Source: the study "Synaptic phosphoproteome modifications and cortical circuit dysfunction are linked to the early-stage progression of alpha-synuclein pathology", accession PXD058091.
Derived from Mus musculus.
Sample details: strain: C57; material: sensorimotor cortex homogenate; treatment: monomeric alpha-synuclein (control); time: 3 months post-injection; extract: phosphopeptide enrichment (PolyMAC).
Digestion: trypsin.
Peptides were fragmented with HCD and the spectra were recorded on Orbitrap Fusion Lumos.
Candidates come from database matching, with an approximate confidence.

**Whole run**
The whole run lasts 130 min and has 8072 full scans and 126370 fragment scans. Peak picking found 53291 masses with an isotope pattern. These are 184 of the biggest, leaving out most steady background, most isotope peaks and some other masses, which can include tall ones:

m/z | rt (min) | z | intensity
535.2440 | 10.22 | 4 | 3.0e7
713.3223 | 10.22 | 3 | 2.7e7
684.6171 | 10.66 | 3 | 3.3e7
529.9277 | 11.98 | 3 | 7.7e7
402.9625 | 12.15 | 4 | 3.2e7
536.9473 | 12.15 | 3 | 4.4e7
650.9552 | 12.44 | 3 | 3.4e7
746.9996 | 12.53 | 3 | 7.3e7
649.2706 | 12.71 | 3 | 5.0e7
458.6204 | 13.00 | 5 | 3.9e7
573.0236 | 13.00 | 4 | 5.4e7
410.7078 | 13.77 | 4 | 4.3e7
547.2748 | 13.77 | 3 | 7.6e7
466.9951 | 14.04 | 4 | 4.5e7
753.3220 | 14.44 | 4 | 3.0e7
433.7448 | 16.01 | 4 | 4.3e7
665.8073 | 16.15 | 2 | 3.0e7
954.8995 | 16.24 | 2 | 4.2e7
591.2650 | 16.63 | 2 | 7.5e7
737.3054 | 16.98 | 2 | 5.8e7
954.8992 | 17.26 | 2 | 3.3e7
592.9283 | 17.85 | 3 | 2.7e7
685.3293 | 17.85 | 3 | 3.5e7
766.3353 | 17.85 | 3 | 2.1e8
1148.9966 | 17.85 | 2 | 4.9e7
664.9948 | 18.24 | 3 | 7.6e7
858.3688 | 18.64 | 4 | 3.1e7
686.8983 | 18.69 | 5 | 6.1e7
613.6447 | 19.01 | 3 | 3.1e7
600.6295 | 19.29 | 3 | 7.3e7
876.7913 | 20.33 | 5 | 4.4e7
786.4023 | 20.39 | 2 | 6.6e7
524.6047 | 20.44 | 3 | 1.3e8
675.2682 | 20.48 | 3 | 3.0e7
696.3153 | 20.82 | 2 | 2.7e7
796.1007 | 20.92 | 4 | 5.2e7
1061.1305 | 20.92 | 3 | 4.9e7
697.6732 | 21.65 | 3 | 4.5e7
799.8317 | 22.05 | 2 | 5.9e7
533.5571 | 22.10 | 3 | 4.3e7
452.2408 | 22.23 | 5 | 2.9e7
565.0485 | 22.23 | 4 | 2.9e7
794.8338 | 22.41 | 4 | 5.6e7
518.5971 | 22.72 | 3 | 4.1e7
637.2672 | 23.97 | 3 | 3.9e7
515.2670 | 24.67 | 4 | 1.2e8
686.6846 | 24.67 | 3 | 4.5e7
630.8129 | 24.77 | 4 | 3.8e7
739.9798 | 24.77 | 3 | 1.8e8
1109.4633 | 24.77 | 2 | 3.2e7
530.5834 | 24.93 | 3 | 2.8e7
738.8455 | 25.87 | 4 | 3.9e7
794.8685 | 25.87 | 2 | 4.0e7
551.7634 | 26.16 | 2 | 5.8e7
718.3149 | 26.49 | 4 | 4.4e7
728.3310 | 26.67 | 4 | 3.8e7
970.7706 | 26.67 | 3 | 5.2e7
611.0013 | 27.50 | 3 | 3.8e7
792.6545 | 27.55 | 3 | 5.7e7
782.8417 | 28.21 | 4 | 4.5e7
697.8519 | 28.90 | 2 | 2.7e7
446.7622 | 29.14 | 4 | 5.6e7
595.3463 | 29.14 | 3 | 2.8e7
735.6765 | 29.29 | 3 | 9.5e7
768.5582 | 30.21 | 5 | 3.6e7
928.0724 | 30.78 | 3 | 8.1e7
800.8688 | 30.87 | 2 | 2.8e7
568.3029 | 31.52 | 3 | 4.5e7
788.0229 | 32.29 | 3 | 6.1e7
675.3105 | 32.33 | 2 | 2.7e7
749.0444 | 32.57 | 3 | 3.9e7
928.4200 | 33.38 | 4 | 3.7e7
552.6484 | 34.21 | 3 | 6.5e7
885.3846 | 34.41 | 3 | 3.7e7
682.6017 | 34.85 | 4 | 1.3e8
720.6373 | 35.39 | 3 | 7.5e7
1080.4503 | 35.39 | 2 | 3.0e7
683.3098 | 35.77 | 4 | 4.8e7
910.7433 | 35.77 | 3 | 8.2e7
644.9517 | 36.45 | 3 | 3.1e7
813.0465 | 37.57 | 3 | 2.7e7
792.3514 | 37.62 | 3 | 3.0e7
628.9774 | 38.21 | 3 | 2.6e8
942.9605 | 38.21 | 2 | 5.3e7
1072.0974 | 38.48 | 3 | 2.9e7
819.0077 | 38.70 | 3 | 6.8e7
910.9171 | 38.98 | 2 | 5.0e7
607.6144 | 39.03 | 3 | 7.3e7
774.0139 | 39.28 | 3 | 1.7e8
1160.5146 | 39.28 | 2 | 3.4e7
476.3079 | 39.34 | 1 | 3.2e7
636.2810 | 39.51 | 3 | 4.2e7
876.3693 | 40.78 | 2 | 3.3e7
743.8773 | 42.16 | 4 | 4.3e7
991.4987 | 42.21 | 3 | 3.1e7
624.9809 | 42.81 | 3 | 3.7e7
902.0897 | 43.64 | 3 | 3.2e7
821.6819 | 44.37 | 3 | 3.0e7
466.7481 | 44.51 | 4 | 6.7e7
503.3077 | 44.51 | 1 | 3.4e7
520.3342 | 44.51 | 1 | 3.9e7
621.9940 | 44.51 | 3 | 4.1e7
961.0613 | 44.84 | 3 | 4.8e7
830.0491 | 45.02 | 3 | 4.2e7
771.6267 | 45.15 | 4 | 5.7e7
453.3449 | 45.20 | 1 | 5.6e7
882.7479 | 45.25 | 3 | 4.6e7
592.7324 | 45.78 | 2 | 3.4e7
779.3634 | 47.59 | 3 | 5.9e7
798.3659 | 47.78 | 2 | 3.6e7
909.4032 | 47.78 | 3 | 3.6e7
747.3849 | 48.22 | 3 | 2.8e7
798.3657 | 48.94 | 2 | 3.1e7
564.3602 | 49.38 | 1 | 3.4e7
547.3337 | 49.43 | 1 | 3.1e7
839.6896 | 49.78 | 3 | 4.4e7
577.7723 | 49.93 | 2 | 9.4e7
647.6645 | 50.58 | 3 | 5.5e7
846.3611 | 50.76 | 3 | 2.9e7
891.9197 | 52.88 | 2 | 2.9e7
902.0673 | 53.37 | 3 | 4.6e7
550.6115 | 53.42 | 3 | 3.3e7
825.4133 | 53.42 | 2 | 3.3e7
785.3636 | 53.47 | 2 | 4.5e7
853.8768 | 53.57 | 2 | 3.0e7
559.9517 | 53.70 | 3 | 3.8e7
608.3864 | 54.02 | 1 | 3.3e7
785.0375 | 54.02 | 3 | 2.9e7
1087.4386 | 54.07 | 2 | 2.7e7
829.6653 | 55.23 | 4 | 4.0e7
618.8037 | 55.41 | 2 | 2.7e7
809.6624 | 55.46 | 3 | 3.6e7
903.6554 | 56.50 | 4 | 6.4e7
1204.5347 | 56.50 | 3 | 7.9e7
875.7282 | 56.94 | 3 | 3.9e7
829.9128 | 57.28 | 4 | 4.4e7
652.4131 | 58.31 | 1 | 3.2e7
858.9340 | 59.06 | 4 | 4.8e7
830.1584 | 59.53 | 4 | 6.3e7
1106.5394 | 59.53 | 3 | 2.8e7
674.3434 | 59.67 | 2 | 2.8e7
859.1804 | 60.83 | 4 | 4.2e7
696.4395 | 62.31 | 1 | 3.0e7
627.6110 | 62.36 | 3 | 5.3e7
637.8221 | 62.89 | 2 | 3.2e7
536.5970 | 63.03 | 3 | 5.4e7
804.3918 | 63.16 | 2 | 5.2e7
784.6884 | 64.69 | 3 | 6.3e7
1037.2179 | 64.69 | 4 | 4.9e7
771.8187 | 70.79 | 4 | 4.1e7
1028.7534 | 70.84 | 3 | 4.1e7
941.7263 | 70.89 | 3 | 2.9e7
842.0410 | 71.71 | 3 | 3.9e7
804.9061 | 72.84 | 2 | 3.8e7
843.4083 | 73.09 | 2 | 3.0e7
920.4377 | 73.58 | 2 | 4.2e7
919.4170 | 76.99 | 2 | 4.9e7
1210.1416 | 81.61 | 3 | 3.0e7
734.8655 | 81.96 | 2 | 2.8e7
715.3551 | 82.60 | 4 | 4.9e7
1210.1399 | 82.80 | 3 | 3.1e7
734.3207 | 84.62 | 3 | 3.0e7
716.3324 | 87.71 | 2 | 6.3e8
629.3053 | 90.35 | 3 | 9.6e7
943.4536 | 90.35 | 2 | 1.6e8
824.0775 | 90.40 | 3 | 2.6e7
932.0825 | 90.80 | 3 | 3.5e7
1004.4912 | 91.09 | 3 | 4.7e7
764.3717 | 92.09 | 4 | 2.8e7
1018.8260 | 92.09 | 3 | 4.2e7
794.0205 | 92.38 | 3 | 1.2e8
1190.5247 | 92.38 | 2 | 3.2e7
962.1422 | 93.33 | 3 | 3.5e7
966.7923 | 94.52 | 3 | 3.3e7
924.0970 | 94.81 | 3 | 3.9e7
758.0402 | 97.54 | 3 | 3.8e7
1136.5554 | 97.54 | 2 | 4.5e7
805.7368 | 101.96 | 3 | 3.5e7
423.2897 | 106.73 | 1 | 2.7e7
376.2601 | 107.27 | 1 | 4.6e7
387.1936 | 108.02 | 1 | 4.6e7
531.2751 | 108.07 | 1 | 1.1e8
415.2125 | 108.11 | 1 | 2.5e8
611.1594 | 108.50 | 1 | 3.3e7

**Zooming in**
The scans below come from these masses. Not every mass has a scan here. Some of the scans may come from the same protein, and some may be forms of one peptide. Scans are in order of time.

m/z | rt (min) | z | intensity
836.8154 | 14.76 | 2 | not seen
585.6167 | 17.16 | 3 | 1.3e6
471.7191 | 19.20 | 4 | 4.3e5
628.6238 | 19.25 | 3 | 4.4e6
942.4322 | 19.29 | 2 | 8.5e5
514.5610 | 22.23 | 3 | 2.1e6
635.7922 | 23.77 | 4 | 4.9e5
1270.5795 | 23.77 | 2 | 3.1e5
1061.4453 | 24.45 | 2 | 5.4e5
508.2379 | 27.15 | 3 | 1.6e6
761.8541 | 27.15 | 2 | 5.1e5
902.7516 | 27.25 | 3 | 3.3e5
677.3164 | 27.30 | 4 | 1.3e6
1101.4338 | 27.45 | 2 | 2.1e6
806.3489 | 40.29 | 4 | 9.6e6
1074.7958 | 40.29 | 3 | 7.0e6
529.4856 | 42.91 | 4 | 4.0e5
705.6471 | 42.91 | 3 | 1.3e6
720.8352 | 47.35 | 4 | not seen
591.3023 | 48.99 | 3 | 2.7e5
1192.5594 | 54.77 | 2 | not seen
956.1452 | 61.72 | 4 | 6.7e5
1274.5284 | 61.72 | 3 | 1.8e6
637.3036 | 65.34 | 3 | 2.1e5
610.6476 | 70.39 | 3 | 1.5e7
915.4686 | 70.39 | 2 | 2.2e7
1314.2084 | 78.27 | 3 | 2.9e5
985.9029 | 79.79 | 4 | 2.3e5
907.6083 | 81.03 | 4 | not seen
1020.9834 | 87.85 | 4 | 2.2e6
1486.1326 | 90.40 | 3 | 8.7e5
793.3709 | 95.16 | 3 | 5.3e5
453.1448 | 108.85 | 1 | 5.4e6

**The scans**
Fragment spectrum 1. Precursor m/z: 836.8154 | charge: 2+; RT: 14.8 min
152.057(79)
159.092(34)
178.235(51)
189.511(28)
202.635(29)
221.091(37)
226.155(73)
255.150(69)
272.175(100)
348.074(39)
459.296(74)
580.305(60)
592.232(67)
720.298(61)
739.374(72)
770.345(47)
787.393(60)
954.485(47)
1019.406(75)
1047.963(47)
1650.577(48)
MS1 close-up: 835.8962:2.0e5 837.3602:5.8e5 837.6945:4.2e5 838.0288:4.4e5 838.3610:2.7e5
Hits: {"T[Phospho]PGTDTPSDQPC[Carbamidomethyl]C[Carbamidomethyl]R as its M+1 isotope": "long shot, 35%", "TPGTDT[Phospho]PSDQPC[Carbamidomethyl]C[Carbamidomethyl]R as its M+1 isotope": "long shot, 10%", "TPGT[Phospho]DTPSDQPC[Carbamidomethyl]C[Carbamidomethyl]R as its M+1 isotope": "long shot, 10%", "another sequence or form": "toss-up, 45%"}
The doubt is over which residue is modified.
Source protein: SH3-domain GRB2-like 3 (Sh3gl3, A0A0R4J0B8), if the peptide is right
Fragment ions (first sequence):
- 1019.406: y8
- 592.232: y4
- 720.298: y5

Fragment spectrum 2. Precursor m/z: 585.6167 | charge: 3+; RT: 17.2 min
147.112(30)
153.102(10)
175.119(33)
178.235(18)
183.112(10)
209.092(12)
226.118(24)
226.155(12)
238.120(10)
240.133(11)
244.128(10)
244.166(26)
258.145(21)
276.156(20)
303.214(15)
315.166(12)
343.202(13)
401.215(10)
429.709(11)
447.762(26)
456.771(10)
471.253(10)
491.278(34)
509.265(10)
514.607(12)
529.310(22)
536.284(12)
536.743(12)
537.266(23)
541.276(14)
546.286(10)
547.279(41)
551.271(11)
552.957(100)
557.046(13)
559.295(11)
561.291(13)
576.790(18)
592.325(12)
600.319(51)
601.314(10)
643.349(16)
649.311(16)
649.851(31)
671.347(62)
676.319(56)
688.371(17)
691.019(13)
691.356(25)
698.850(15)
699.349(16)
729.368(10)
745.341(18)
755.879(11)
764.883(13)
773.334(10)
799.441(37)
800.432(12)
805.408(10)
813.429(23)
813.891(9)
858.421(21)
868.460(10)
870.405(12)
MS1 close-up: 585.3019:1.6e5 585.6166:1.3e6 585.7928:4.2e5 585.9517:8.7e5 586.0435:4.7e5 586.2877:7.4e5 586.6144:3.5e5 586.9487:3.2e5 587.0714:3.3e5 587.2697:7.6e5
Hits: {"SVRGEAAKLS[Phospho]PSSEEK": "near certain, 99%"}
Source protein: DnaJ homolog subfamily B member 2 (Dnajb2, Q9QYI5)
Fragment ions:
- 552.957: precursor-H3PO4³⁺
- 671.347: b7
- 676.319: y6
- 600.319: b6
- 799.441: b8
- 491.278: b10-H3PO4²⁺
- 147.112: y1
- 447.762: b9-H2O²⁺
- 691.356: b14-H3PO4²⁺
- 258.145: y2-H2O
- 858.421: y8-H3PO4
- 276.156: y2
- 745.341: y7-H3PO4
- 643.349: a7
- 343.202: b3
- 429.709: y8-H3PO4²⁺
- 755.879: b15-H3PO4²⁺
- 456.771: b9²⁺

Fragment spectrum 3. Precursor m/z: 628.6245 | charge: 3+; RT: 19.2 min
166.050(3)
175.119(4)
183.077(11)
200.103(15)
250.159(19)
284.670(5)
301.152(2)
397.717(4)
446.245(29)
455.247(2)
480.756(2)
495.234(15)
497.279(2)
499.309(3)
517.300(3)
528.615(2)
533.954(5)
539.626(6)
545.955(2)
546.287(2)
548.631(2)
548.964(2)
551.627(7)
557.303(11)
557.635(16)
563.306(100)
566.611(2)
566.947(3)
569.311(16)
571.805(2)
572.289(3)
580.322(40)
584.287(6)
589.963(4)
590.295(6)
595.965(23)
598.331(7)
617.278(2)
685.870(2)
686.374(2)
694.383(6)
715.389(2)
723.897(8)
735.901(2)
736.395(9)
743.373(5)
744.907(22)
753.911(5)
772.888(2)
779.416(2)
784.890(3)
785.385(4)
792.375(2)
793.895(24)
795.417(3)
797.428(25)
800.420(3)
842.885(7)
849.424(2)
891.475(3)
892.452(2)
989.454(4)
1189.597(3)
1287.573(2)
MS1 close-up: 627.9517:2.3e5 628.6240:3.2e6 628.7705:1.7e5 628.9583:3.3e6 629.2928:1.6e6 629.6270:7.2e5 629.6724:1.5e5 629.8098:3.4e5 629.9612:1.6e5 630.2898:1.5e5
Hits: {"AQTTARVS[Phospho]PPES[Phospho]PRAR": "very likely, 85%", "AQTT[Phospho]ARVSPPES[Phospho]PRAR": "long shot, 5%"}
The doubt is over which residue is modified.
Source protein: Regulating synaptic membrane exocytosis 1 (Rims1, F6VBV0)
Fragment ions (first sequence):
- 446.245: y8-H3PO4²⁺
- 797.428: b8-H3PO4
- 793.895: y14-H3PO4²⁺
- 595.965: precursor-H3PO4³⁺
- 250.159: y4²⁺
- 495.234: y8²⁺
- 200.103: b2
- 183.077: b2-NH3
- 842.885: y14²⁺
- 743.373: y13-H3PO4²⁺
- 284.670: y5-H3PO4²⁺
- 175.119: y1
- 989.454: y8
- 397.717: y7-H3PO4²⁺
- 891.475: y8-H3PO4
- 499.309: y4
- 301.152: b3
- 1287.573: b12-H3PO4

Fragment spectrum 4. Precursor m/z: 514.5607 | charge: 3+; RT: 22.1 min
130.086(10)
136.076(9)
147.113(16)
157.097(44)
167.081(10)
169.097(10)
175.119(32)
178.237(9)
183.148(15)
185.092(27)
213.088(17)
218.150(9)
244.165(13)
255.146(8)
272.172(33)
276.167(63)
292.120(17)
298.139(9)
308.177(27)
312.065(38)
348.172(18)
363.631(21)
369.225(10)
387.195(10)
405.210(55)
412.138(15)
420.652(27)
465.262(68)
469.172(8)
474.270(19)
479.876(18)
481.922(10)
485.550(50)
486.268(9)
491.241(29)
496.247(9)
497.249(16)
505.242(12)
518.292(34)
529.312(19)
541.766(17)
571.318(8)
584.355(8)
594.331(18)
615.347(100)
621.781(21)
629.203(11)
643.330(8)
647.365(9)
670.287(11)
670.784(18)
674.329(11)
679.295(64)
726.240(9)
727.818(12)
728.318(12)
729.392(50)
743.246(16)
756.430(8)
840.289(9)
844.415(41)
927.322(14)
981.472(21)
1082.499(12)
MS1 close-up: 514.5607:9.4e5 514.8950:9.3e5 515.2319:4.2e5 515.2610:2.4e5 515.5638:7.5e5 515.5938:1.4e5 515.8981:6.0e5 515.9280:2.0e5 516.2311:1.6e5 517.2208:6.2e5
Hits: {"SPDC[Carbamidomethyl]THDNPLETR": "near certain, 99%"}
Source protein: Sodium/potassium-transporting ATPase subunit alpha-3 (Atp1a3, Q6PIC6)
Fragment ions:
- 615.347: y5
- 679.295: y11²⁺
- 276.167: y2
- 405.210: y3
- 485.550: y12³⁺
- 729.392: y6
- 157.097: a2
- 844.415: y7
- 518.292: y4
- 175.119: y1
- 491.241: y8²⁺
- 308.177: y5²⁺
- 185.092: b2
- 621.781: y10²⁺
- 981.472: y8
- 670.784: y11-NH3²⁺
- 213.088: int. PD
- 541.766: y9²⁺
- 927.322: b8
- 728.318: y12²⁺ M+1
- 727.818: y12²⁺
- 670.287: y11-H2O²⁺
- 167.081: b2-H2O
- 387.195: y3-H2O

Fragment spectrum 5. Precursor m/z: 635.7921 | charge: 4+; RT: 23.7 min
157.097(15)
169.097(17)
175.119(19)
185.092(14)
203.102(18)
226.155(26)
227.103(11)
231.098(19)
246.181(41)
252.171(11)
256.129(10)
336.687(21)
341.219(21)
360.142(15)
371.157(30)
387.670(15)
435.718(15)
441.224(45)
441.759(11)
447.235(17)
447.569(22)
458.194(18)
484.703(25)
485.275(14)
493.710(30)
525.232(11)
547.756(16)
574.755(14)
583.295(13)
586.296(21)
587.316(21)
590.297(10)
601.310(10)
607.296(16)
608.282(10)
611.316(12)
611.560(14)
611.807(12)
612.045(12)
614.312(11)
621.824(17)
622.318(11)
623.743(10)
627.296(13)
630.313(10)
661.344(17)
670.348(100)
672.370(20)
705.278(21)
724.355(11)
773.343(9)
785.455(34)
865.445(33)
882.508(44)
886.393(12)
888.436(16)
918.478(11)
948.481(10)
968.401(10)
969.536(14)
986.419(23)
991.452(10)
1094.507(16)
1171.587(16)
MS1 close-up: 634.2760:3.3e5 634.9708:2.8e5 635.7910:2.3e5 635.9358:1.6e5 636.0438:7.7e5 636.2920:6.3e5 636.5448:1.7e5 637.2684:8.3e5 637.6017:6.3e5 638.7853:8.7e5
Hits: {"RSS[Phospho]QPS[Phospho]PTTVPASDSPPAKQDVK": "toss-up, 45%", "RS[Phospho]SQPS[Phospho]PTTVPASDSPPAKQDVK": "long shot, 35%", "another sequence or form": "long shot, 20%"}
The doubt is over which residue is modified.
Source protein: MAP7 domain-containing protein 1 (Map7d1, A2AJI0)
Fragment ions (first sequence):
- 670.348: y13²⁺
- 441.224: b4-H3PO4
- 882.508: y8
- 246.181: y2
- 785.455: y7
- 371.157: int. PASD
- 447.569: y13³⁺ M+1
- 705.278: b6-H3PO4
- 586.296: y11²⁺
- 621.824: y12²⁺
- 447.235: y13³⁺
- 661.344: y13-H2O²⁺
- 1171.587: y11
- 969.536: y9
- 485.275: y9²⁺
- 441.759: y8²⁺
- 256.129: int. PAS

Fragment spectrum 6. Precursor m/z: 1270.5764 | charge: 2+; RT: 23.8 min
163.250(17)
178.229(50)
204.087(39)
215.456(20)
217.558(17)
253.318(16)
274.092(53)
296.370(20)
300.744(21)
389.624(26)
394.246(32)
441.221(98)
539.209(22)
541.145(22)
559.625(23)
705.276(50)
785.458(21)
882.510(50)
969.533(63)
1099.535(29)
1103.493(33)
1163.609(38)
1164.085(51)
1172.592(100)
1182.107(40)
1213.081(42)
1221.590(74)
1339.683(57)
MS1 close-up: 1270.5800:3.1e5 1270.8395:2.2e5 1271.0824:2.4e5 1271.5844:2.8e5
Hits: {"RSS[Phospho]QPS[Phospho]PTTVPASDSPPAKQDVK": "toss-up, 45%", "RS[Phospho]SQPS[Phospho]PTTVPASDSPPAKQDVK": "toss-up, 40%", "another sequence or form": "long shot, 15%"}
The doubt is over which residue is modified.
Source protein: MAP7 domain-containing protein 1 (Map7d1, A2AJI0)
Fragment ions (first sequence):
- 441.221: b4-H3PO4
- 1221.590: precursor-H3PO4²⁺
- 969.533: y9
- 1339.683: y13
- 705.276: b6-H3PO4
- 882.510: y8
- 1103.493: b10-H3PO4
- 394.246: int. PPAK
- 785.458: y7

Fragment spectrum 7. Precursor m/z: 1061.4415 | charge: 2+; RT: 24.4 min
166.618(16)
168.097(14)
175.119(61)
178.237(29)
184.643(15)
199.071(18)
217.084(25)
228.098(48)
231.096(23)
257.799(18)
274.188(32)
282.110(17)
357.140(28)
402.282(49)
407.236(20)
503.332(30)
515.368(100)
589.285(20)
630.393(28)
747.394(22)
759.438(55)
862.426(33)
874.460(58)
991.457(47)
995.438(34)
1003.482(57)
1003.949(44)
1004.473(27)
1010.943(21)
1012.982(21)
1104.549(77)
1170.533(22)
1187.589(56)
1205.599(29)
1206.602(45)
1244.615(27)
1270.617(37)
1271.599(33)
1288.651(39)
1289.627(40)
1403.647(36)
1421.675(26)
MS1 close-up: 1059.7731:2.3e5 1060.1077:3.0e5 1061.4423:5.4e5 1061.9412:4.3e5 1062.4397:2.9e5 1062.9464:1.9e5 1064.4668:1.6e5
Hits: {"GSTESC[Carbamidomethyl]NTT[Phospho]TEDEDLKVR": "toss-up, 45%", "GSTESC[Carbamidomethyl]NT[Phospho]TTEDEDLKVR": "long shot, 20%", "GSTES[Phospho]C[Carbamidomethyl]NTTTEDEDLKVR": "long shot, 15%", "GST[Phospho]ESC[Carbamidomethyl]NTTTEDEDLKVR": "long shot, 10%"}
The doubt is over which residue is modified.
Source protein: Calcium/calmodulin-dependent protein kinase type II subunit gamma (Camk2g, Q923T9)
Fragment ions (first sequence):
- 515.368: y4
- 1104.549: y9
- 175.119: y1
- 874.460: y7
- 1187.589: y10-H3PO4
- 759.438: y6
- 402.282: y3
- 228.098: b3-H2O
- 1288.651: y11-H3PO4
- 274.188: y2
- 630.393: y5
- 357.140: b4-H2O
- 217.084: int. ES
- 231.096: int. TE
- 199.071: int. ES-H2O

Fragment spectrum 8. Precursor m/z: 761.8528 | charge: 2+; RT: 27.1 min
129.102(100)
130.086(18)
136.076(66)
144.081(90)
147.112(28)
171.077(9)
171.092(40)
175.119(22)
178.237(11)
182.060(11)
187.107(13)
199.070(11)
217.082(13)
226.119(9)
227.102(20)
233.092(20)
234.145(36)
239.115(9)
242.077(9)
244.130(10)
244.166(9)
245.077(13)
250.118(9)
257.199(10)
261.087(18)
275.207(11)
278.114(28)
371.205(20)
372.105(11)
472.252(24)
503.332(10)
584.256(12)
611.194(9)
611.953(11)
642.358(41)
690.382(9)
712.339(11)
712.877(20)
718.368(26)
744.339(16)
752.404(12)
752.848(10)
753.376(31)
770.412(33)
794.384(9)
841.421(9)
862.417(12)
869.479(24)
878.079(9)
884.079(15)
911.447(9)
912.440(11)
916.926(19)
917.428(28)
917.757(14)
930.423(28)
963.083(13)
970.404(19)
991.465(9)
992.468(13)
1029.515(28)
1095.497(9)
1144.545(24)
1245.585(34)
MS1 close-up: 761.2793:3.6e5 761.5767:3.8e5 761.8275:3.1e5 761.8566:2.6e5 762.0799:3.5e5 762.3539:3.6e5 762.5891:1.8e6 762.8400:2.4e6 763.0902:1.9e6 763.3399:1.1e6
Hits: {"YNTDC[Carbamidomethyl]VQGLTHSK": "near certain, 99%"}
Source protein: Sodium/potassium-transporting ATPase subunit alpha-3 (Atp1a3, Q6PIC6)
Fragment ions:
- 129.102: y1-H2O
- 136.076: Y immonium
- 642.358: y6
- 234.145: y2
- 1245.585: y11
- 770.412: y7
- 147.112: y1
- 278.114: b2
- 1029.515: y9
- 869.479: y8
- 1144.545: y10
- 472.252: y4
- 371.205: y3
- 130.086: y1-NH3
- 261.087: b2-NH3
- 752.404: y7-H2O
- 752.848: precursor-H2O²⁺
- 250.118: a2

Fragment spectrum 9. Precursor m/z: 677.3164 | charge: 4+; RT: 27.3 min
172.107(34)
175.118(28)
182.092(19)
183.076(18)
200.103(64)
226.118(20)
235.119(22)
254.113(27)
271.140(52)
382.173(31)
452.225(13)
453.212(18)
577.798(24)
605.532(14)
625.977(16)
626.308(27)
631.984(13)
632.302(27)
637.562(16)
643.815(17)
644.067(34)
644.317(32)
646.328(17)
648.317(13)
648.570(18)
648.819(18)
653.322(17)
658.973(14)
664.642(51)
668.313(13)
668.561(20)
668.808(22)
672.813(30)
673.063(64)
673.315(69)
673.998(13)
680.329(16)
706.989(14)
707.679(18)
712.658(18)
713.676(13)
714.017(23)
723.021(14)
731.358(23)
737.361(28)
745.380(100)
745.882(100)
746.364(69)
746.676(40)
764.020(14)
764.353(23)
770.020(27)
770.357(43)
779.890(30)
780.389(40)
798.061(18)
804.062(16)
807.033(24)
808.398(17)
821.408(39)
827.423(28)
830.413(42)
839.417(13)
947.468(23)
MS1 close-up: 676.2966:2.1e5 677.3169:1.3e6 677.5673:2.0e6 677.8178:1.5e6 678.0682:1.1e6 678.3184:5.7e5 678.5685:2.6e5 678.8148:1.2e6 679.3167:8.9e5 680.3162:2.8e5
Hits: {"QAAQATGSPHTS[Phospho]PTHGGGRPMPMPVR": "very likely, 95%"}
Source protein: Dystrobrevin (Dtnb, G3UXK0)
Fragment ions:
- 745.882: y14²⁺ M+1
- 745.380: y14²⁺
- 673.315: precursor-NH3⁴⁺ M+1
- 200.103: b2
- 673.063: precursor-NH3⁴⁺
- 271.140: b3
- 664.642: y18³⁺
- 770.357: y22³⁺ M+1
- 830.413: y16-H3PO4²⁺
- 780.389: y15-H3PO4²⁺ M+1
- 172.107: a2
- 382.173: b4-NH3
- 779.890: y15-H3PO4²⁺
- 672.813: precursor-H2O⁴⁺
- 175.118: y1
- 827.423: y7
- 770.020: y22³⁺
- 254.113: b3-NH3
- 577.798: y11²⁺
- 947.468: y18-H3PO4²⁺
- 235.119: int. PH
- 182.092: b2-H2O
- 183.076: b2-NH3
- 453.212: b5-NH3
- 712.658: y20³⁺
- 646.328: y12²⁺
- 452.225: b5-H2O

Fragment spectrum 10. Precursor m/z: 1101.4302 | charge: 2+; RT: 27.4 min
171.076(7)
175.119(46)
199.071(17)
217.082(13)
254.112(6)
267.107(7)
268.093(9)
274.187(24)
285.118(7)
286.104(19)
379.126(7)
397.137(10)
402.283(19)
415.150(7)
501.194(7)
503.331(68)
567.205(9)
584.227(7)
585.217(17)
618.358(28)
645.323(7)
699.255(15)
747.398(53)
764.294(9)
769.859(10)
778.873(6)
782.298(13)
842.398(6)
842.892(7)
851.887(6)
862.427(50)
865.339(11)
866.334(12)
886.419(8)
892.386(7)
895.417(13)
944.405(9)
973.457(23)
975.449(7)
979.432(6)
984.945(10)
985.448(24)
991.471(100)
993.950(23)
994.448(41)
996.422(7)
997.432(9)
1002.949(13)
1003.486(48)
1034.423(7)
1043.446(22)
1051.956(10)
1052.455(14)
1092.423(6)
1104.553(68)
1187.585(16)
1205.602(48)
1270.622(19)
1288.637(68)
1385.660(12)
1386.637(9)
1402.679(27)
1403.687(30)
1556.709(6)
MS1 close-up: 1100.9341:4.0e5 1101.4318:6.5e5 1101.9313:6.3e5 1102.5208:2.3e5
Hits: {"GS[Phospho]TESC[Carbamidomethyl]NT[Phospho]TTEDEDLKVR": "long shot, 20%", "GST[Phospho]ESC[Carbamidomethyl]NT[Phospho]TTEDEDLKVR": "long shot, 20%", "GSTES[Phospho]C[Carbamidomethyl]NT[Phospho]TTEDEDLKVR": "long shot, 15%", "GS[Phospho]TESC[Carbamidomethyl]NTT[Phospho]TEDEDLKVR": "long shot, 10%", "another sequence or form": "long shot, 35%"}
The doubt is over which residue is modified.
Source protein: Calcium/calmodulin-dependent protein kinase type II subunit gamma (Camk2g, Q923T9), if the peptide is right
Fragment ions (first sequence):
- 1288.637: y11-H3PO4
- 1104.553: y9
- 1205.602: y10
- 175.119: y1
- 1403.687: y12-H3PO4 M+1
- 1402.679: y12-H3PO4
- 274.187: y2
- 402.283: y3
- 1187.585: y10-H2O
- 1092.423: precursor-H2O²⁺

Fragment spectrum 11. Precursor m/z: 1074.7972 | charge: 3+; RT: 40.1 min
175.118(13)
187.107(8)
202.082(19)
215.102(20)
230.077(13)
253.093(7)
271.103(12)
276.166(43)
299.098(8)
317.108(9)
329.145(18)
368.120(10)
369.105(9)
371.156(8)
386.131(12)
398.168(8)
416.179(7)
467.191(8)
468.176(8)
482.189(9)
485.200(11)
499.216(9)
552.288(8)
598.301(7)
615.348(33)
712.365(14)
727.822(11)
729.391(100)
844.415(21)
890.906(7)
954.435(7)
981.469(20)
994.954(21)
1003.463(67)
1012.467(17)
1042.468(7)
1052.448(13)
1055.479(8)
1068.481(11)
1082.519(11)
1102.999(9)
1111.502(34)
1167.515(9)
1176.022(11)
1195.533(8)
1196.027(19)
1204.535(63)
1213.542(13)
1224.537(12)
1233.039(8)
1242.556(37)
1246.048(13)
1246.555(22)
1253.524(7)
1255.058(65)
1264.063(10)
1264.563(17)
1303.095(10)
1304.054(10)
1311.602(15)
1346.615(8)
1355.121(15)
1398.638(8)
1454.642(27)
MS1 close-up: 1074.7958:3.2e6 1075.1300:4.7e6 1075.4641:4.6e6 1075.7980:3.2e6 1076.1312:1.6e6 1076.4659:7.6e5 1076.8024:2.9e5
Compared with scan 4, this peptide measures about 1680.71 Da heavier. The peaks in common include that scan's y1, y2, y5, y6, y7, y8 and y12²⁺.
Hits: {"VDNSSLTGESEPQTRS[Phospho]PDC[Carbamidomethyl]THDNPLETR": "very likely, 90%", "VDNSSLTGESEPQT[Phospho]RSPDC[Carbamidomethyl]THDNPLETR": "long shot, 5%"}
The doubt is over which residue is modified.
Source protein: Sodium/potassium-transporting ATPase subunit alpha-3 (Atp1a3, Q6PIC6)
Fragment ions (first sequence):
- 729.391: y6
- 1003.463: y17-H3PO4²⁺
- 1255.058: y22-H3PO4²⁺
- 1204.535: y21-H3PO4²⁺
- 276.166: y2
- 1242.556: y10
- 1111.502: y19-H3PO4²⁺
- 615.348: y5
- 1454.642: y12
- 844.415: y7
- 215.102: b2
- 981.469: y8
- 202.082: int. NS
- 329.145: b3
- 1355.121: y24-H3PO4²⁺
- 1311.602: y23-H3PO4²⁺
- 712.365: y6-NH3
- 230.077: int. DN
- 175.118: y1
- 1052.448: y17²⁺
- 1224.537: y10-H2O
- 727.822: y12²⁺
- 485.200: b5-H2O
- 1176.022: y20-H3PO4²⁺
- 1082.519: y9
- 1304.054: y22²⁺
- 317.108: int. DNS
- 1398.638: y25-H3PO4²⁺
- 398.168: b4-H2O
- 187.107: a2
- 299.098: int. DNS-H2O
- 416.179: b4
- 253.093: int. HD
- 890.906: y15-H3PO4²⁺
- 1253.524: y21²⁺

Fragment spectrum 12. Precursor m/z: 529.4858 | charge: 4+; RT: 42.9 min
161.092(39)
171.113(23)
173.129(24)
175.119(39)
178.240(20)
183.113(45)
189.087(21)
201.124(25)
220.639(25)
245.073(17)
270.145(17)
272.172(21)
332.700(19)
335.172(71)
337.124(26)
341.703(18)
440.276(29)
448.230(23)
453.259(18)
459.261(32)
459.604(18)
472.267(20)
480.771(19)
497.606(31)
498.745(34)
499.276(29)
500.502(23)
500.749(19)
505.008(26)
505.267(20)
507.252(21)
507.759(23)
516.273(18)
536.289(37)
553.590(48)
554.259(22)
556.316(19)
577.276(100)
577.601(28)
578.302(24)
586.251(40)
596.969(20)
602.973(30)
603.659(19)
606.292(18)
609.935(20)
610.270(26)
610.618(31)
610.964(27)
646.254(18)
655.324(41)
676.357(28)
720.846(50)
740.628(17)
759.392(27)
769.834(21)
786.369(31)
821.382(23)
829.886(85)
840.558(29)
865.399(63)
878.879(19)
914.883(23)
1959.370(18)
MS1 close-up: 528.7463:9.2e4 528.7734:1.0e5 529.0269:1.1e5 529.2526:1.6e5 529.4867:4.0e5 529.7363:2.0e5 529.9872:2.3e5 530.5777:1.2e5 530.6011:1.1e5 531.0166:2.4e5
Hits: {"STVASMMHRQET[Phospho]VEC[Carbamidomethyl]LR": "near certain, 99%"}
Source protein: Calcium/calmodulin-dependent protein kinase type II subunit gamma (Camk2g, Q923T9)
Fragment ions:
- 577.276: b6
- 829.886: y13-H3PO4²⁺
- 865.399: y14-H3PO4²⁺
- 720.846: b13-H3PO4²⁺
- 655.324: y10-H3PO4²⁺
- 586.251: y13³⁺
- 175.119: y1
- 161.092: a2
- 786.369: y12-H3PO4²⁺
- 676.357: y5
- 759.392: y6-H3PO4
- 610.270: y14³⁺ M+1
- 448.230: y3
- 189.087: b2
- 769.834: b13²⁺
- 609.935: y14³⁺
- 878.879: y13²⁺
- 270.145: b3-H2O

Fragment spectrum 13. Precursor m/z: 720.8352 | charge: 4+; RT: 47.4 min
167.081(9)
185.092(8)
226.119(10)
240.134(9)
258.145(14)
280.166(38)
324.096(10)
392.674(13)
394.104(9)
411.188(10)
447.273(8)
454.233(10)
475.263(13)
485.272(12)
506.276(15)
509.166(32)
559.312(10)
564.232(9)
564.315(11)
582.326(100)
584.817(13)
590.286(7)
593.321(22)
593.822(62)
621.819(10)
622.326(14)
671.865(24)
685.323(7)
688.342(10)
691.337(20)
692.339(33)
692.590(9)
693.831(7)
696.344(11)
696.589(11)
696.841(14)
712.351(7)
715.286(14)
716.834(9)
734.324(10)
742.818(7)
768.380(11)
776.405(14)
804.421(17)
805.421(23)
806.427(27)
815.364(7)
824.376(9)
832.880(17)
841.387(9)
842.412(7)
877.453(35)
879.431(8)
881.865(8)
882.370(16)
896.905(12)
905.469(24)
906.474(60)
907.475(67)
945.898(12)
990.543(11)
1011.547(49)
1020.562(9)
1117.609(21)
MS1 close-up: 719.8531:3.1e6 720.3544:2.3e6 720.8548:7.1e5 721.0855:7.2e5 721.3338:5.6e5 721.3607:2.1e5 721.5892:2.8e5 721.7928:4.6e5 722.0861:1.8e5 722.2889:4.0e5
Hits: {"KES[Phospho]LSESRDLDGSYDQLTGHPPGPSK": "long shot, 30%", "KESLS[Phospho]ESRDLDGSYDQLTGHPPGPSK": "long shot, 25%", "KESLSES[Phospho]RDLDGSYDQLTGHPPGPSK": "long shot, 15%", "KESLSESRDLDGS[Phospho]YDQLTGHPPGPSK": "long shot, 15%"}
The doubt is over which residue is modified.
Source protein: Kv channel-interacting protein 2 (Kcnip2, Q3YAB3)
Fragment ions (first sequence):
- 582.326: y6
- 877.453: y9
- 832.880: b15-H3PO4²⁺
- 882.370: b15²⁺ M+1
- 776.405: y8
- 258.145: b2
- 696.841: precursor-H3PO4⁴⁺ M+2
- 485.272: y5
- 945.898: b16²⁺
- 896.905: b16-H3PO4²⁺
- 564.315: y6-H2O
- 696.344: precursor-H3PO4⁴⁺
- 696.589: precursor-H3PO4⁴⁺ M+1
- 990.543: y10
- 240.134: b2-H2O
- 881.865: b15²⁺
- 742.818: b13²⁺
- 693.831: b13-H3PO4²⁺
- 590.286: y17³⁺

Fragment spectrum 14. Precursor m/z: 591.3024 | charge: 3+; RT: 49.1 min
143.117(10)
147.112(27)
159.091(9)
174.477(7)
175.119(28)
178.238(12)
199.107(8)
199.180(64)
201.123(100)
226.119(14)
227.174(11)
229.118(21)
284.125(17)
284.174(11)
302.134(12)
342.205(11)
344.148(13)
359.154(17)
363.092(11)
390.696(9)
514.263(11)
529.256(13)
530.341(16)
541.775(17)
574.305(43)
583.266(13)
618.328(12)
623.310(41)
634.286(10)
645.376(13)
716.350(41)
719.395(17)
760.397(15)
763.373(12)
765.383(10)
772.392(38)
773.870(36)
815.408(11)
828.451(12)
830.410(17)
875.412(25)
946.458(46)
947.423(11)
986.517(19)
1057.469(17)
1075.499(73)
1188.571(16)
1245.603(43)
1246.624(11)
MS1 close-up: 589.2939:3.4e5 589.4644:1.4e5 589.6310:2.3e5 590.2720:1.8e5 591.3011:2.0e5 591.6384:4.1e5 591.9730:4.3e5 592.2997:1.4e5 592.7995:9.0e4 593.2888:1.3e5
Hits: {"DLDDLKKEVAMTEHK": "near certain, 99%"}
Source protein: Sodium/potassium-transporting ATPase subunit alpha-3 (Atp1a3, Q6PIC6)
Fragment ions:
- 201.123: a2
- 716.350: y6
- 772.392: y13²⁺
- 147.112: y1
- 229.118: b2
- 344.148: b3
- 828.451: b7
- 763.373: y13-H2O²⁺
- 514.263: y4
- 815.408: y7
- 284.174: y2

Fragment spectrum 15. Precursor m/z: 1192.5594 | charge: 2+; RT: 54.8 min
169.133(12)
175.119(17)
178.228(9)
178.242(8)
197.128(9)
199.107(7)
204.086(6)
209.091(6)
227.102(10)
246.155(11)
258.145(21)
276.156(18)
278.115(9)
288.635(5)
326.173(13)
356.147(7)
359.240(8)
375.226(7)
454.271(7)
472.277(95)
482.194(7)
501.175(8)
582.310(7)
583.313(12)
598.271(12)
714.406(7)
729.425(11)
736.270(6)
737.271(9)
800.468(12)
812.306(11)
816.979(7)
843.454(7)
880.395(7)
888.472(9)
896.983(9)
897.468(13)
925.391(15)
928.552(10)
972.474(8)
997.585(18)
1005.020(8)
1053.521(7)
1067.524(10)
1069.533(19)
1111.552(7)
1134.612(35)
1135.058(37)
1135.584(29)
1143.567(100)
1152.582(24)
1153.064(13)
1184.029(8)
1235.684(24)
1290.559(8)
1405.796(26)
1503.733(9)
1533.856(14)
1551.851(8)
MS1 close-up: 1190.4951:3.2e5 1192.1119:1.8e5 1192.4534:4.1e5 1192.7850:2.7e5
Hits: {"YNTDC[Carbamidomethyl]VQGLTHS[Phospho]KAQEILAR": "very likely, 90%", "YNTDC[Carbamidomethyl]VQGLT[Phospho]HSKAQEILAR": "long shot, 5%"}
The doubt is over which residue is modified.
Source protein: Sodium/potassium-transporting ATPase subunit alpha-3 (Atp1a3, Q6PIC6)
Fragment ions (first sequence):
- 1143.567: precursor-H3PO4²⁺
- 1405.796: y13-H3PO4
- 1235.684: y11-H3PO4
- 997.585: y9-H3PO4
- 175.119: y1
- 1533.856: y14-H3PO4
- 800.468: y7
- 246.155: y2
- 729.425: y6
- 928.552: y8
- 896.983: y16-H3PO4²⁺
- 278.115: b2
- 1005.020: y18-H3PO4²⁺
- 1184.029: precursor-NH3²⁺
- 359.240: y3
- 736.270: b6-NH3

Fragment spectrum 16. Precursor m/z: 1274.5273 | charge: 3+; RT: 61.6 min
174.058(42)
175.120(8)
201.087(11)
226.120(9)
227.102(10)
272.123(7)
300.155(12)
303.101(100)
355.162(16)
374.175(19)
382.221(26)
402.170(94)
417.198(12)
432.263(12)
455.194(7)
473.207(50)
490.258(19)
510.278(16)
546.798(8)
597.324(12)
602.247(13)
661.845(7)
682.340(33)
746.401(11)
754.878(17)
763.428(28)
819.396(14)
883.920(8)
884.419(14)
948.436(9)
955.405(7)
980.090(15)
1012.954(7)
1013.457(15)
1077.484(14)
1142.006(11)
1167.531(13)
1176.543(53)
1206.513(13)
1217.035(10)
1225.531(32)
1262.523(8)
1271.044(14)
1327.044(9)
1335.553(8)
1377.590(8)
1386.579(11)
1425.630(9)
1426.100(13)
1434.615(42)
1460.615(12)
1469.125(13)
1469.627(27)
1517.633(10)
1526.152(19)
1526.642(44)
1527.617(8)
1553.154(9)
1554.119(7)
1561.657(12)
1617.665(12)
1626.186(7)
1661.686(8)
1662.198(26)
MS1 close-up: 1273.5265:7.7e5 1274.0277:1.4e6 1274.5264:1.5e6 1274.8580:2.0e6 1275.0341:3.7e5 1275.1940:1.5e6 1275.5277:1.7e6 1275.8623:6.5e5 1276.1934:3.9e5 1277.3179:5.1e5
Hits: {"[Acetyl]-MEVAEANS[Phospho]PTEEEEEEEEEGEETISEPRPHTR": "near certain, 98%"}
Source protein: BRISC and BRCA1-A complex member 1 (Babam1, Q3UI43)
Fragment ions:
- 303.101: b2
- 402.170: b3
- 473.207: b4
- 1526.642: y26-H3PO4²⁺ M+1
- 1434.615: y24²⁺
- 174.058: b1
- 763.428: y6
- 1469.627: y25-H3PO4²⁺ M+1
- 382.221: y6²⁺
- 1526.152: y26-H3PO4²⁺
- 374.175: a3
- 490.258: y8²⁺
- 754.878: y13²⁺
- 510.278: y4
- 1013.457: y17²⁺ M+1
- 819.396: y14²⁺
- 1077.484: y18²⁺
- 884.419: y15²⁺ M+1
- 1271.044: y21²⁺
- 1469.125: y25-H3PO4²⁺
- 1426.100: y24-NH3²⁺
- 602.247: b5
- 1561.657: y27-H3PO4²⁺
- 597.324: y10²⁺
- 300.155: int. EVA
- 1142.006: y19²⁺
- 201.087: int. AE
- 746.401: y6-NH3
- 227.102: int. EP
- 1327.044: y22-NH3²⁺
- 948.436: y16²⁺
- 883.920: y15²⁺
- 546.798: y9²⁺
- 175.120: y1
- 1262.523: y21-NH3²⁺
- 1377.590: y23-NH3²⁺
- 661.845: y11²⁺
- 1626.186: y28-H3PO4²⁺
- 1012.954: y17²⁺
- 272.123: int. AEA
- 455.194: b4-H2O

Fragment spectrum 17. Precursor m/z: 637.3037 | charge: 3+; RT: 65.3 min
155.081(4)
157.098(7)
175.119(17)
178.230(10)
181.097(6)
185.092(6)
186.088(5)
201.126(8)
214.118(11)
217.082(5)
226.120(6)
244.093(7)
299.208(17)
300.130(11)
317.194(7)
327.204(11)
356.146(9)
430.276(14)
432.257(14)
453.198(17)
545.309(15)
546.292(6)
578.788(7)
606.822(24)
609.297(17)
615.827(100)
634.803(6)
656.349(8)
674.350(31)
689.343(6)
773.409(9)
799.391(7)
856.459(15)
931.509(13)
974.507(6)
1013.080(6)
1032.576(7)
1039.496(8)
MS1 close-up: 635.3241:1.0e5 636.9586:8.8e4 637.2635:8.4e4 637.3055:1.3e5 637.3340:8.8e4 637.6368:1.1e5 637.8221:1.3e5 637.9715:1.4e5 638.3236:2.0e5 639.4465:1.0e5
Hits: {"GVGIISEGNET[Phospho]VEDIAAR": "very likely, 85%", "GVGIIS[Phospho]EGNETVEDIAAR": "long shot, 15%"}
The doubt is over which residue is modified.
Source protein: Sodium/potassium-transporting ATPase subunit alpha-3 (Atp1a3, Q6PIC6) (or a close relative)
Fragment ions (first sequence):
- 674.350: y6
- 175.119: y1
- 299.208: a4
- 856.459: y8-H3PO4
- 545.309: y5
- 430.276: y4
- 327.204: b4
- 214.118: b3
- 773.409: y7
- 656.349: b7
- 1039.496: b11-H3PO4
- 317.194: y3
- 157.098: b2
- 578.788: y11-H3PO4²⁺

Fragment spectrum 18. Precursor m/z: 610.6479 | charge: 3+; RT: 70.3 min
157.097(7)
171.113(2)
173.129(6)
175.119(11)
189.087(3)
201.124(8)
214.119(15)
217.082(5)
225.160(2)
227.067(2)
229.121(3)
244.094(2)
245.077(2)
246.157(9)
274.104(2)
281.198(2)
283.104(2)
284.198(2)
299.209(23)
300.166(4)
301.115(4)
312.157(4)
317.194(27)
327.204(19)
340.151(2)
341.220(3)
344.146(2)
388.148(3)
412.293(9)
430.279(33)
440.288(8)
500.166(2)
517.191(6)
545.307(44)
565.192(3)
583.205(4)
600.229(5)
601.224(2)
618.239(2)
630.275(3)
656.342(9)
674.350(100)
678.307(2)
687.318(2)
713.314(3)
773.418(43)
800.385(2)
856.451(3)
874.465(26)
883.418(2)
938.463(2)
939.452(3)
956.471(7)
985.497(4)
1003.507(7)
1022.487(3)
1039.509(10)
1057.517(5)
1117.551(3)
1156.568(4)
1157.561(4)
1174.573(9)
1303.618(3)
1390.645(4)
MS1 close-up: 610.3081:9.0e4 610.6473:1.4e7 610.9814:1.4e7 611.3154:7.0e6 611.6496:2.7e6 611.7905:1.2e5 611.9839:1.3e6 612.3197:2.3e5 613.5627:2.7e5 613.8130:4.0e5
Relative to scan 17, the neutral mass is about 79.97 Da lighter. Shared peaks include scan 17's b3, b4, y1, y3, y4, y5, y6 and y7.
Hits: {"GVGIISEGNETVEDIAAR": "near certain, 99%"}
Source protein: Sodium/potassium-transporting ATPase subunit alpha-3 (Atp1a3, Q6PIC6) (or a close relative)
Fragment ions:
- 674.350: y6
- 545.307: y5
- 773.418: y7
- 430.279: y4
- 317.194: y3
- 874.465: y8
- 299.209: a4
- 327.204: b4
- 214.119: b3
- 175.119: y1
- 1039.509: b11-H2O
- 246.157: y2
- 412.293: a5
- 656.342: y6-H2O
- 1174.573: y11
- 201.124: int. IS
- 440.288: b5
- 956.471: b10
- 1003.507: y9
- 157.097: b2
- 173.129: int. IS-CO
- 1057.517: b11
- 217.082: int. SE
- 985.497: y9-H2O
- 1390.645: y13
- 300.166: y3-NH3
- 301.115: int. EGN
- 388.148: int. SEGN
- 229.121: int. VE
- 1117.551: y10
- 1303.618: y12
- 856.451: y8-H2O
- 939.452: b10-NH3
- 189.087: int. SE-CO
- 284.198: int. GII
- 171.113: int. GI
- 274.104: int. SEG
- 245.077: int. ED
- 344.146: int. VED
- 283.104: int. EGN-H2O
- 687.318: y13-NH3²⁺
- 244.094: int. NE
- 938.463: b10-H2O
- 227.067: int. ED-H2O

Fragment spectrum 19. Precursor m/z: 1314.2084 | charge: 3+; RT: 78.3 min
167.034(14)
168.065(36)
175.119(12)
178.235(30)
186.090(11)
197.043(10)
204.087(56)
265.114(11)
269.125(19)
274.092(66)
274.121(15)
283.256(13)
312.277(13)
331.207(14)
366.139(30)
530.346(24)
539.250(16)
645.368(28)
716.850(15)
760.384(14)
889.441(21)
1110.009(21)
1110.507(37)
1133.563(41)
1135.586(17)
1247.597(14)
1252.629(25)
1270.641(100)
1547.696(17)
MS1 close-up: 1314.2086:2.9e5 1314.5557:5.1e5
Hits: {"GQT[Phospho]YATEWSDDESGNPFGGNEAN[Deamidated]GGANPFEDDAKGVR": "long shot, 25%", "GQTYATEWSDDES[Phospho]GNPFGGNEANGGANPFEDDAKGVR as its M+1 isotope": "long shot, 15%", "GQTYATEWS[Phospho]DDESGNPFGGNEANGGANPFEDDAKGVR as its M+1 isotope": "long shot, 15%", "GQTYAT[Phospho]EWSDDESGNPFGGNEANGGANPFEDDAKGVR as its M+1 isotope": "long shot, 15%", "another sequence or form": "long shot, 30%"}
Source protein: Protein kinase C and casein kinase substrate in neurons protein 1 (Pacsin1, Q61644), if the peptide is right
Fragment ions (first sequence):
- 1133.563: y10
- 1110.507: y22²⁺
- 645.368: y6
- 530.346: y5
- 889.441: y8
- 269.125: b3-H3PO4
- 1547.696: y15
- 716.850: y14²⁺
- 331.207: y3
- 1247.597: y11
- 760.384: y7
- 175.119: y1
- 186.090: b2

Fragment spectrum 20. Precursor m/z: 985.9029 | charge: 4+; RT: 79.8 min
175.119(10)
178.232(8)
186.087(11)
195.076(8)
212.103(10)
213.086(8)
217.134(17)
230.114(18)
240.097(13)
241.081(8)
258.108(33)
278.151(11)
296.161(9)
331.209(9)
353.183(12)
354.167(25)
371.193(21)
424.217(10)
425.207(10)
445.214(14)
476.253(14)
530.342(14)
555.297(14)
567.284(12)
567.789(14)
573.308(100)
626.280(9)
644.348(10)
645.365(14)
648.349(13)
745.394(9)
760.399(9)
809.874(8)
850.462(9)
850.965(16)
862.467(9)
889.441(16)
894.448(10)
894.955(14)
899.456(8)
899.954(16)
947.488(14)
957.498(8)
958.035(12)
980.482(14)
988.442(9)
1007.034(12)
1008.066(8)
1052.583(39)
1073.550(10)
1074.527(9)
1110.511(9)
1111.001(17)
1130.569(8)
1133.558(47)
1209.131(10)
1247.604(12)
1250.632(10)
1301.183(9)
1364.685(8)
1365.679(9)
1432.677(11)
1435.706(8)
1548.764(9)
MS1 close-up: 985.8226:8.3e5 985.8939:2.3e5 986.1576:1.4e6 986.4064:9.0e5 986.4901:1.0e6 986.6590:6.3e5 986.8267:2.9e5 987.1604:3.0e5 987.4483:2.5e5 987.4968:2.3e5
Hits: {"GQTYAT[Phospho]EWSDDESGNPFGGNEAN[Deamidated]GGANPFEDDAKGVR": "very likely, 85%", "another sequence or form": "long shot, 15%"}
Source protein: Protein kinase C and casein kinase substrate in neurons protein 1 (Pacsin1, Q61644)
Fragment ions:
- 1133.558: y10
- 889.441: y8
- 645.365: y6
- 530.342: y5
- 567.789: y10²⁺ M+1
- 445.214: y8²⁺
- 1247.604: y11
- 567.284: y10²⁺
- 1432.677: y14
- 186.087: b2
- 175.119: y1
- 988.442: y20²⁺
- 760.399: y7
- 1110.511: y22²⁺
- 331.209: y3
- 809.874: y16²⁺

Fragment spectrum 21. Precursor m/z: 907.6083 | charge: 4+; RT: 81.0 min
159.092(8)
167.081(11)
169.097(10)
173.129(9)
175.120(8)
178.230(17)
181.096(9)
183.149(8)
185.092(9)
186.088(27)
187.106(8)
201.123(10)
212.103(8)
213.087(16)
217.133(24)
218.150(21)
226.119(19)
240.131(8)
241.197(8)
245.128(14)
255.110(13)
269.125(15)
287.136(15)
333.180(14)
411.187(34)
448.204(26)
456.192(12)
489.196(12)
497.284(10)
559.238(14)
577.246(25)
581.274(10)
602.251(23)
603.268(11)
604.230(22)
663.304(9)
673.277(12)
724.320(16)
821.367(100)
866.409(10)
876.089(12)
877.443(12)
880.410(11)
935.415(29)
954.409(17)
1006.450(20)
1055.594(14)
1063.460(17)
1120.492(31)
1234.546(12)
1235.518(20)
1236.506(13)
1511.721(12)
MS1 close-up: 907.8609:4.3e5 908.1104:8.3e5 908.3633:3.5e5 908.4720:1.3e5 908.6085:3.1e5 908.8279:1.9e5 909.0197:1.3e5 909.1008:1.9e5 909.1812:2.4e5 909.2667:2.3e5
Hits: {"GQTYATEWS[Phospho]DDESGNPFGGNEANGGANPFEDDAK": "long shot, 30%", "GQTYAT[Phospho]EWSDDESGNPFGGNEANGGANPFEDDAK": "long shot, 25%", "GQTYATEWSDDES[Phospho]GNPFGGNEANGGANPFEDDAK": "long shot, 25%", "another sequence or form": "long shot, 20%"}
The doubt is over which residue is modified.
Source protein: Protein kinase C and casein kinase substrate in neurons protein 1 (Pacsin1, Q61644)
Fragment ions (first sequence):
- 821.367: y7
- 411.187: y7²⁺
- 1120.492: y11
- 935.415: y8
- 186.088: b2
- 448.204: y4
- 577.246: y5
- 217.133: int. PF-CO
- 604.230: int. PFEDD
- 218.150: y2
- 1006.450: y9
- 1063.460: y10
- 724.320: y6
- 269.125: b3-H2O
- 287.136: b3
- 559.238: y5-H2O
- 245.128: int. PF
- 333.180: y3
- 489.196: int. PFED
- 1234.546: y12
- 201.123: y2-NH3
- 159.092: W immonium
- 212.103: int. NP

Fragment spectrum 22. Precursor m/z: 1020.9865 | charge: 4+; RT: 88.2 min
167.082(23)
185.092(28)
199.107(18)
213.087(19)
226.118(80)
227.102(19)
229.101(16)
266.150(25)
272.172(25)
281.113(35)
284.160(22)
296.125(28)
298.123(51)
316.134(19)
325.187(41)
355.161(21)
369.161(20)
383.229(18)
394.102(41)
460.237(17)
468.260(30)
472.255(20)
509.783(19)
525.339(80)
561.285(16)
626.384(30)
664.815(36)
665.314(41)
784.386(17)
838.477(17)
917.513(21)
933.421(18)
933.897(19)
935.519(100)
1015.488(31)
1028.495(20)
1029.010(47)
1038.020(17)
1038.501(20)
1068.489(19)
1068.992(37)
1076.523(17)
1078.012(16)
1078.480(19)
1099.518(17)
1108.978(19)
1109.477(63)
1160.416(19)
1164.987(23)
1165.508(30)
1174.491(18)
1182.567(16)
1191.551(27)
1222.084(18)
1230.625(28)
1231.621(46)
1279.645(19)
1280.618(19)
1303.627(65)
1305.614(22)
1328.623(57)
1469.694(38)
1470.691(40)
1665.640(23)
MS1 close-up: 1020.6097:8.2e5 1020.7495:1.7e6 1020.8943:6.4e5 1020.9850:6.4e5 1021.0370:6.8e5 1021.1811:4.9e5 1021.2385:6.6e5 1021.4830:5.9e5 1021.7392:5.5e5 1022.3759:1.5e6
Hits: {"IPQEPRPSPEGDPS[Phospho]PPPPPTPMSALVPDT[Phospho]PPDTPPALK as its M+1 isotope": "toss-up, 50%", "IPQEPRPSPEGDPSPPPPPT[Phospho]PMSALVPDT[Phospho]PPDTPPALK as its M+1 isotope": "long shot, 30%", "IPQEPRPSPEGDPSPPPPPTPMS[Phospho]ALVPDT[Phospho]PPDTPPALK as its M+1 isotope": "long shot, 5%", "another sequence or form": "long shot, 15%"}
The doubt is over which residue is modified.
Source protein: MAP7 domain-containing protein 1 (Map7d1, A2AJI0)
Fragment ions (first sequence):
- 935.519: y9
- 525.339: y5
- 1303.627: b12
- 1328.623: y12
- 298.123: int. PMS-H2O
- 1231.621: y12-H3PO4 M+1
- 665.314: y12²⁺ M+1
- 394.102: int. PDT[Phospho]
- 1470.691: b14-H3PO4 M+1
- 1469.694: b14-H3PO4
- 1068.992: b20-NH3²⁺
- 664.815: y12²⁺
- 468.260: y9²⁺
- 626.384: y6
- 1230.625: y12-H3PO4
- 1191.551: b22²⁺
- 266.150: int. PPA
- 917.513: y9-H2O
- 355.161: int. PQE
- 1028.495: b20-H3PO4²⁺
- 1068.489: b20-H2O²⁺
- 509.783: y10-H3PO4²⁺
- 316.134: int. PMS
- 1099.518: y10-NH3
- 838.477: y8

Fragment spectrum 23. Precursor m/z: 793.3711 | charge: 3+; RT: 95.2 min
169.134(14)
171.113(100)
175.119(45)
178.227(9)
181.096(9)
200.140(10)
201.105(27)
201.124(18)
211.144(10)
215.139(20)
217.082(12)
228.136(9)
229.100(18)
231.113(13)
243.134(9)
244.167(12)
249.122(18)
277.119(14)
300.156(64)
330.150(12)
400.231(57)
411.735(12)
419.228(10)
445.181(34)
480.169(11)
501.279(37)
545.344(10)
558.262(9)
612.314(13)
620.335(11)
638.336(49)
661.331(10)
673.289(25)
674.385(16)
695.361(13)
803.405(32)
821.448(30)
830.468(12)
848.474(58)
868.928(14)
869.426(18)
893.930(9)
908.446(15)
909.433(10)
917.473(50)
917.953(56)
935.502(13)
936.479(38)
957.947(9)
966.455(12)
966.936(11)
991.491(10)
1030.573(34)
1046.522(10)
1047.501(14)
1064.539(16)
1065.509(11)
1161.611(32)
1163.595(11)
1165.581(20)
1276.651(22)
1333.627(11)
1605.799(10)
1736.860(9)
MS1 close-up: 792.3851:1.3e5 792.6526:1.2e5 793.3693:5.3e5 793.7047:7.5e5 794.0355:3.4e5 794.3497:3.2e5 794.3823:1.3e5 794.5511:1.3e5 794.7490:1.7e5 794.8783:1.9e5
Hits: {"GLEFPMTDLDMLS[Phospho]PIHTPQR": "near certain, 99%"}
Source protein: Target of Myb1 membrane trafficking protein (Tom1, O88746)
Fragment ions:
- 171.113: b2
- 300.156: b3
- 848.474: y7
- 400.231: y3
- 638.336: y5
- 175.119: y1
- 501.279: y4
- 1030.573: y9-H3PO4
- 1161.611: y10-H3PO4
- 803.405: y14-H3PO4²⁺
- 201.105: int. PM-CO
- 673.289: int. PMTDLD
- 1276.651: y11-H3PO4
- 215.139: int. LE-CO
- 869.426: y15-H3PO4²⁺ M+1
- 249.122: int. EF-CO
- 229.100: int. PM
- 868.928: y15-H3PO4²⁺
- 277.119: int. EF
- 217.082: int. TD
- 830.468: y7-H2O
- 330.150: int. PMT
- 211.144: int. PI
- 1605.799: y14-H3PO4
- 243.134: int. LE
- 1736.860: y15-H3PO4
- 558.262: int. PMTDL

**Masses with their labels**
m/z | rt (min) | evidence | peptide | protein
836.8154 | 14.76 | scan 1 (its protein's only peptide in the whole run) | T[Phospho]PGTDTPSDQPC[Carbamidomethyl]C[Carbamidomethyl]R as its M+1 isotope (only a guess) | Sh3gl3, if the peptide is right (rests on one peptide)
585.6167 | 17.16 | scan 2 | SVRGEAAKLS[Phospho]PSSEEK | Dnajb2
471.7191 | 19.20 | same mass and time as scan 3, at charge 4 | AQTTARVS[Phospho]PPES[Phospho]PRAR (site uncertain) | Rims1
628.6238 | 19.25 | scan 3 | AQTTARVS[Phospho]PPES[Phospho]PRAR (site uncertain) | Rims1
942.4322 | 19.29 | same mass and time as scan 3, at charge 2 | AQTTARVS[Phospho]PPES[Phospho]PRAR (site uncertain) | Rims1
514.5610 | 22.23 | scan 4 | SPDC[Carbamidomethyl]THDNPLETR | Atp1a3
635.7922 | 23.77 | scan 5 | RSS[Phospho]QPS[Phospho]PTTVPASDSPPAKQDVK (site uncertain) | Map7d1
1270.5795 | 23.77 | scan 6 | RSS[Phospho]QPS[Phospho]PTTVPASDSPPAKQDVK (site uncertain) | Map7d1
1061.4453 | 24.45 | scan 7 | GSTESC[Carbamidomethyl]NTT[Phospho]TEDEDLKVR (site uncertain) | Camk2g
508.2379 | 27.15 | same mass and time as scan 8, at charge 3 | YNTDC[Carbamidomethyl]VQGLTHSK | Atp1a3
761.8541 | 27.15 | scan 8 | YNTDC[Carbamidomethyl]VQGLTHSK | Atp1a3
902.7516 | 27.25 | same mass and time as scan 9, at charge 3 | QAAQATGSPHTS[Phospho]PTHGGGRPMPMPVR | Dtnb
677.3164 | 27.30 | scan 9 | QAAQATGSPHTS[Phospho]PTHGGGRPMPMPVR | Dtnb
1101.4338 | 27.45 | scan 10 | GS[Phospho]TESC[Carbamidomethyl]NT[Phospho]TTEDEDLKVR (only a guess) | Camk2g, if the peptide is right
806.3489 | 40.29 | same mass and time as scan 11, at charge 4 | VDNSSLTGESEPQTRS[Phospho]PDC[Carbamidomethyl]THDNPLETR (site uncertain) | Atp1a3
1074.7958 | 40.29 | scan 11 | VDNSSLTGESEPQTRS[Phospho]PDC[Carbamidomethyl]THDNPLETR (site uncertain) | Atp1a3
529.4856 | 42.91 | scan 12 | STVASMMHRQET[Phospho]VEC[Carbamidomethyl]LR | Camk2g
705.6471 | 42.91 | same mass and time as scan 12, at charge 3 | STVASMMHRQET[Phospho]VEC[Carbamidomethyl]LR | Camk2g
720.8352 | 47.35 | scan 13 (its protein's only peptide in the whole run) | KES[Phospho]LSESRDLDGSYDQLTGHPPGPSK (site uncertain) | Kcnip2 (rests on one peptide)
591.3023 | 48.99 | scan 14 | DLDDLKKEVAMTEHK | Atp1a3
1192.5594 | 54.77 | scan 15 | YNTDC[Carbamidomethyl]VQGLTHS[Phospho]KAQEILAR (site uncertain) | Atp1a3
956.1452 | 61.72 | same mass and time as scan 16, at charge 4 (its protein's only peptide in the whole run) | [Acetyl]-MEVAEANS[Phospho]PTEEEEEEEEEGEETISEPRPHTR | Babam1 (rests on one peptide)
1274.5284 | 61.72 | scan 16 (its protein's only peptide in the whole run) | [Acetyl]-MEVAEANS[Phospho]PTEEEEEEEEEGEETISEPRPHTR | Babam1 (rests on one peptide)
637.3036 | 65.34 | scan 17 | GVGIISEGNET[Phospho]VEDIAAR (site uncertain) | Atp1a3 (or a close relative)
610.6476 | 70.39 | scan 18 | GVGIISEGNETVEDIAAR | Atp1a3 (or a close relative)
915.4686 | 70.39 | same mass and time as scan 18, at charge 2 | GVGIISEGNETVEDIAAR | Atp1a3 (or a close relative)
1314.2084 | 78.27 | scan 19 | GQT[Phospho]YATEWSDDESGNPFGGNEAN[Deamidated]GGANPFEDDAKGVR (only a guess) | Pacsin1, if the peptide is right
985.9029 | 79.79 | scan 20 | GQTYAT[Phospho]EWSDDESGNPFGGNEAN[Deamidated]GGANPFEDDAKGVR | Pacsin1
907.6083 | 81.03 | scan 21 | GQTYATEWS[Phospho]DDESGNPFGGNEANGGANPFEDDAK (site uncertain) | Pacsin1
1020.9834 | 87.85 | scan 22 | IPQEPRPSPEGDPS[Phospho]PPPPPTPMSALVPDT[Phospho]PPDTPPALK as its M+1 isotope (site uncertain) | Map7d1
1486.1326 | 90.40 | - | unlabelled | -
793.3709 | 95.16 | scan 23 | GLEFPMTDLDMLS[Phospho]PIHTPQR | Tom1
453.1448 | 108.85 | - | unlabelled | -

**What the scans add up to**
- Scans 4, 8, 11, 14, 15, 17 and 18: 6 peptides of Sodium/potassium-transporting ATPase subunit alpha-3 (Atp1a3, Q6PIC6). These scans cover residues 21-35, 45-64, 203-230 and 620-637 of its 1013 residues. 1 of the peptides could also come from a close relative.
- Scans 5, 6 and 22: 2 peptides of MAP7 domain-containing protein 1 (Map7d1, A2AJI0). These scans cover residues 21-58 and 113-135 of its 846 residues.
- Scans 7 and 12: 2 peptides of Calcium/calmodulin-dependent protein kinase type II subunit gamma (Camk2g, Q923T9). These scans cover residues 276-292 and 380-397 of its 529 residues. Scan 10 may belong here too.
- Scans 20 and 21: 2 peptides of Protein kinase C and casein kinase substrate in neurons protein 1 (Pacsin1, Q61644). These scans cover residues 350-386 of its 441 residues. Scan 19 may belong here too.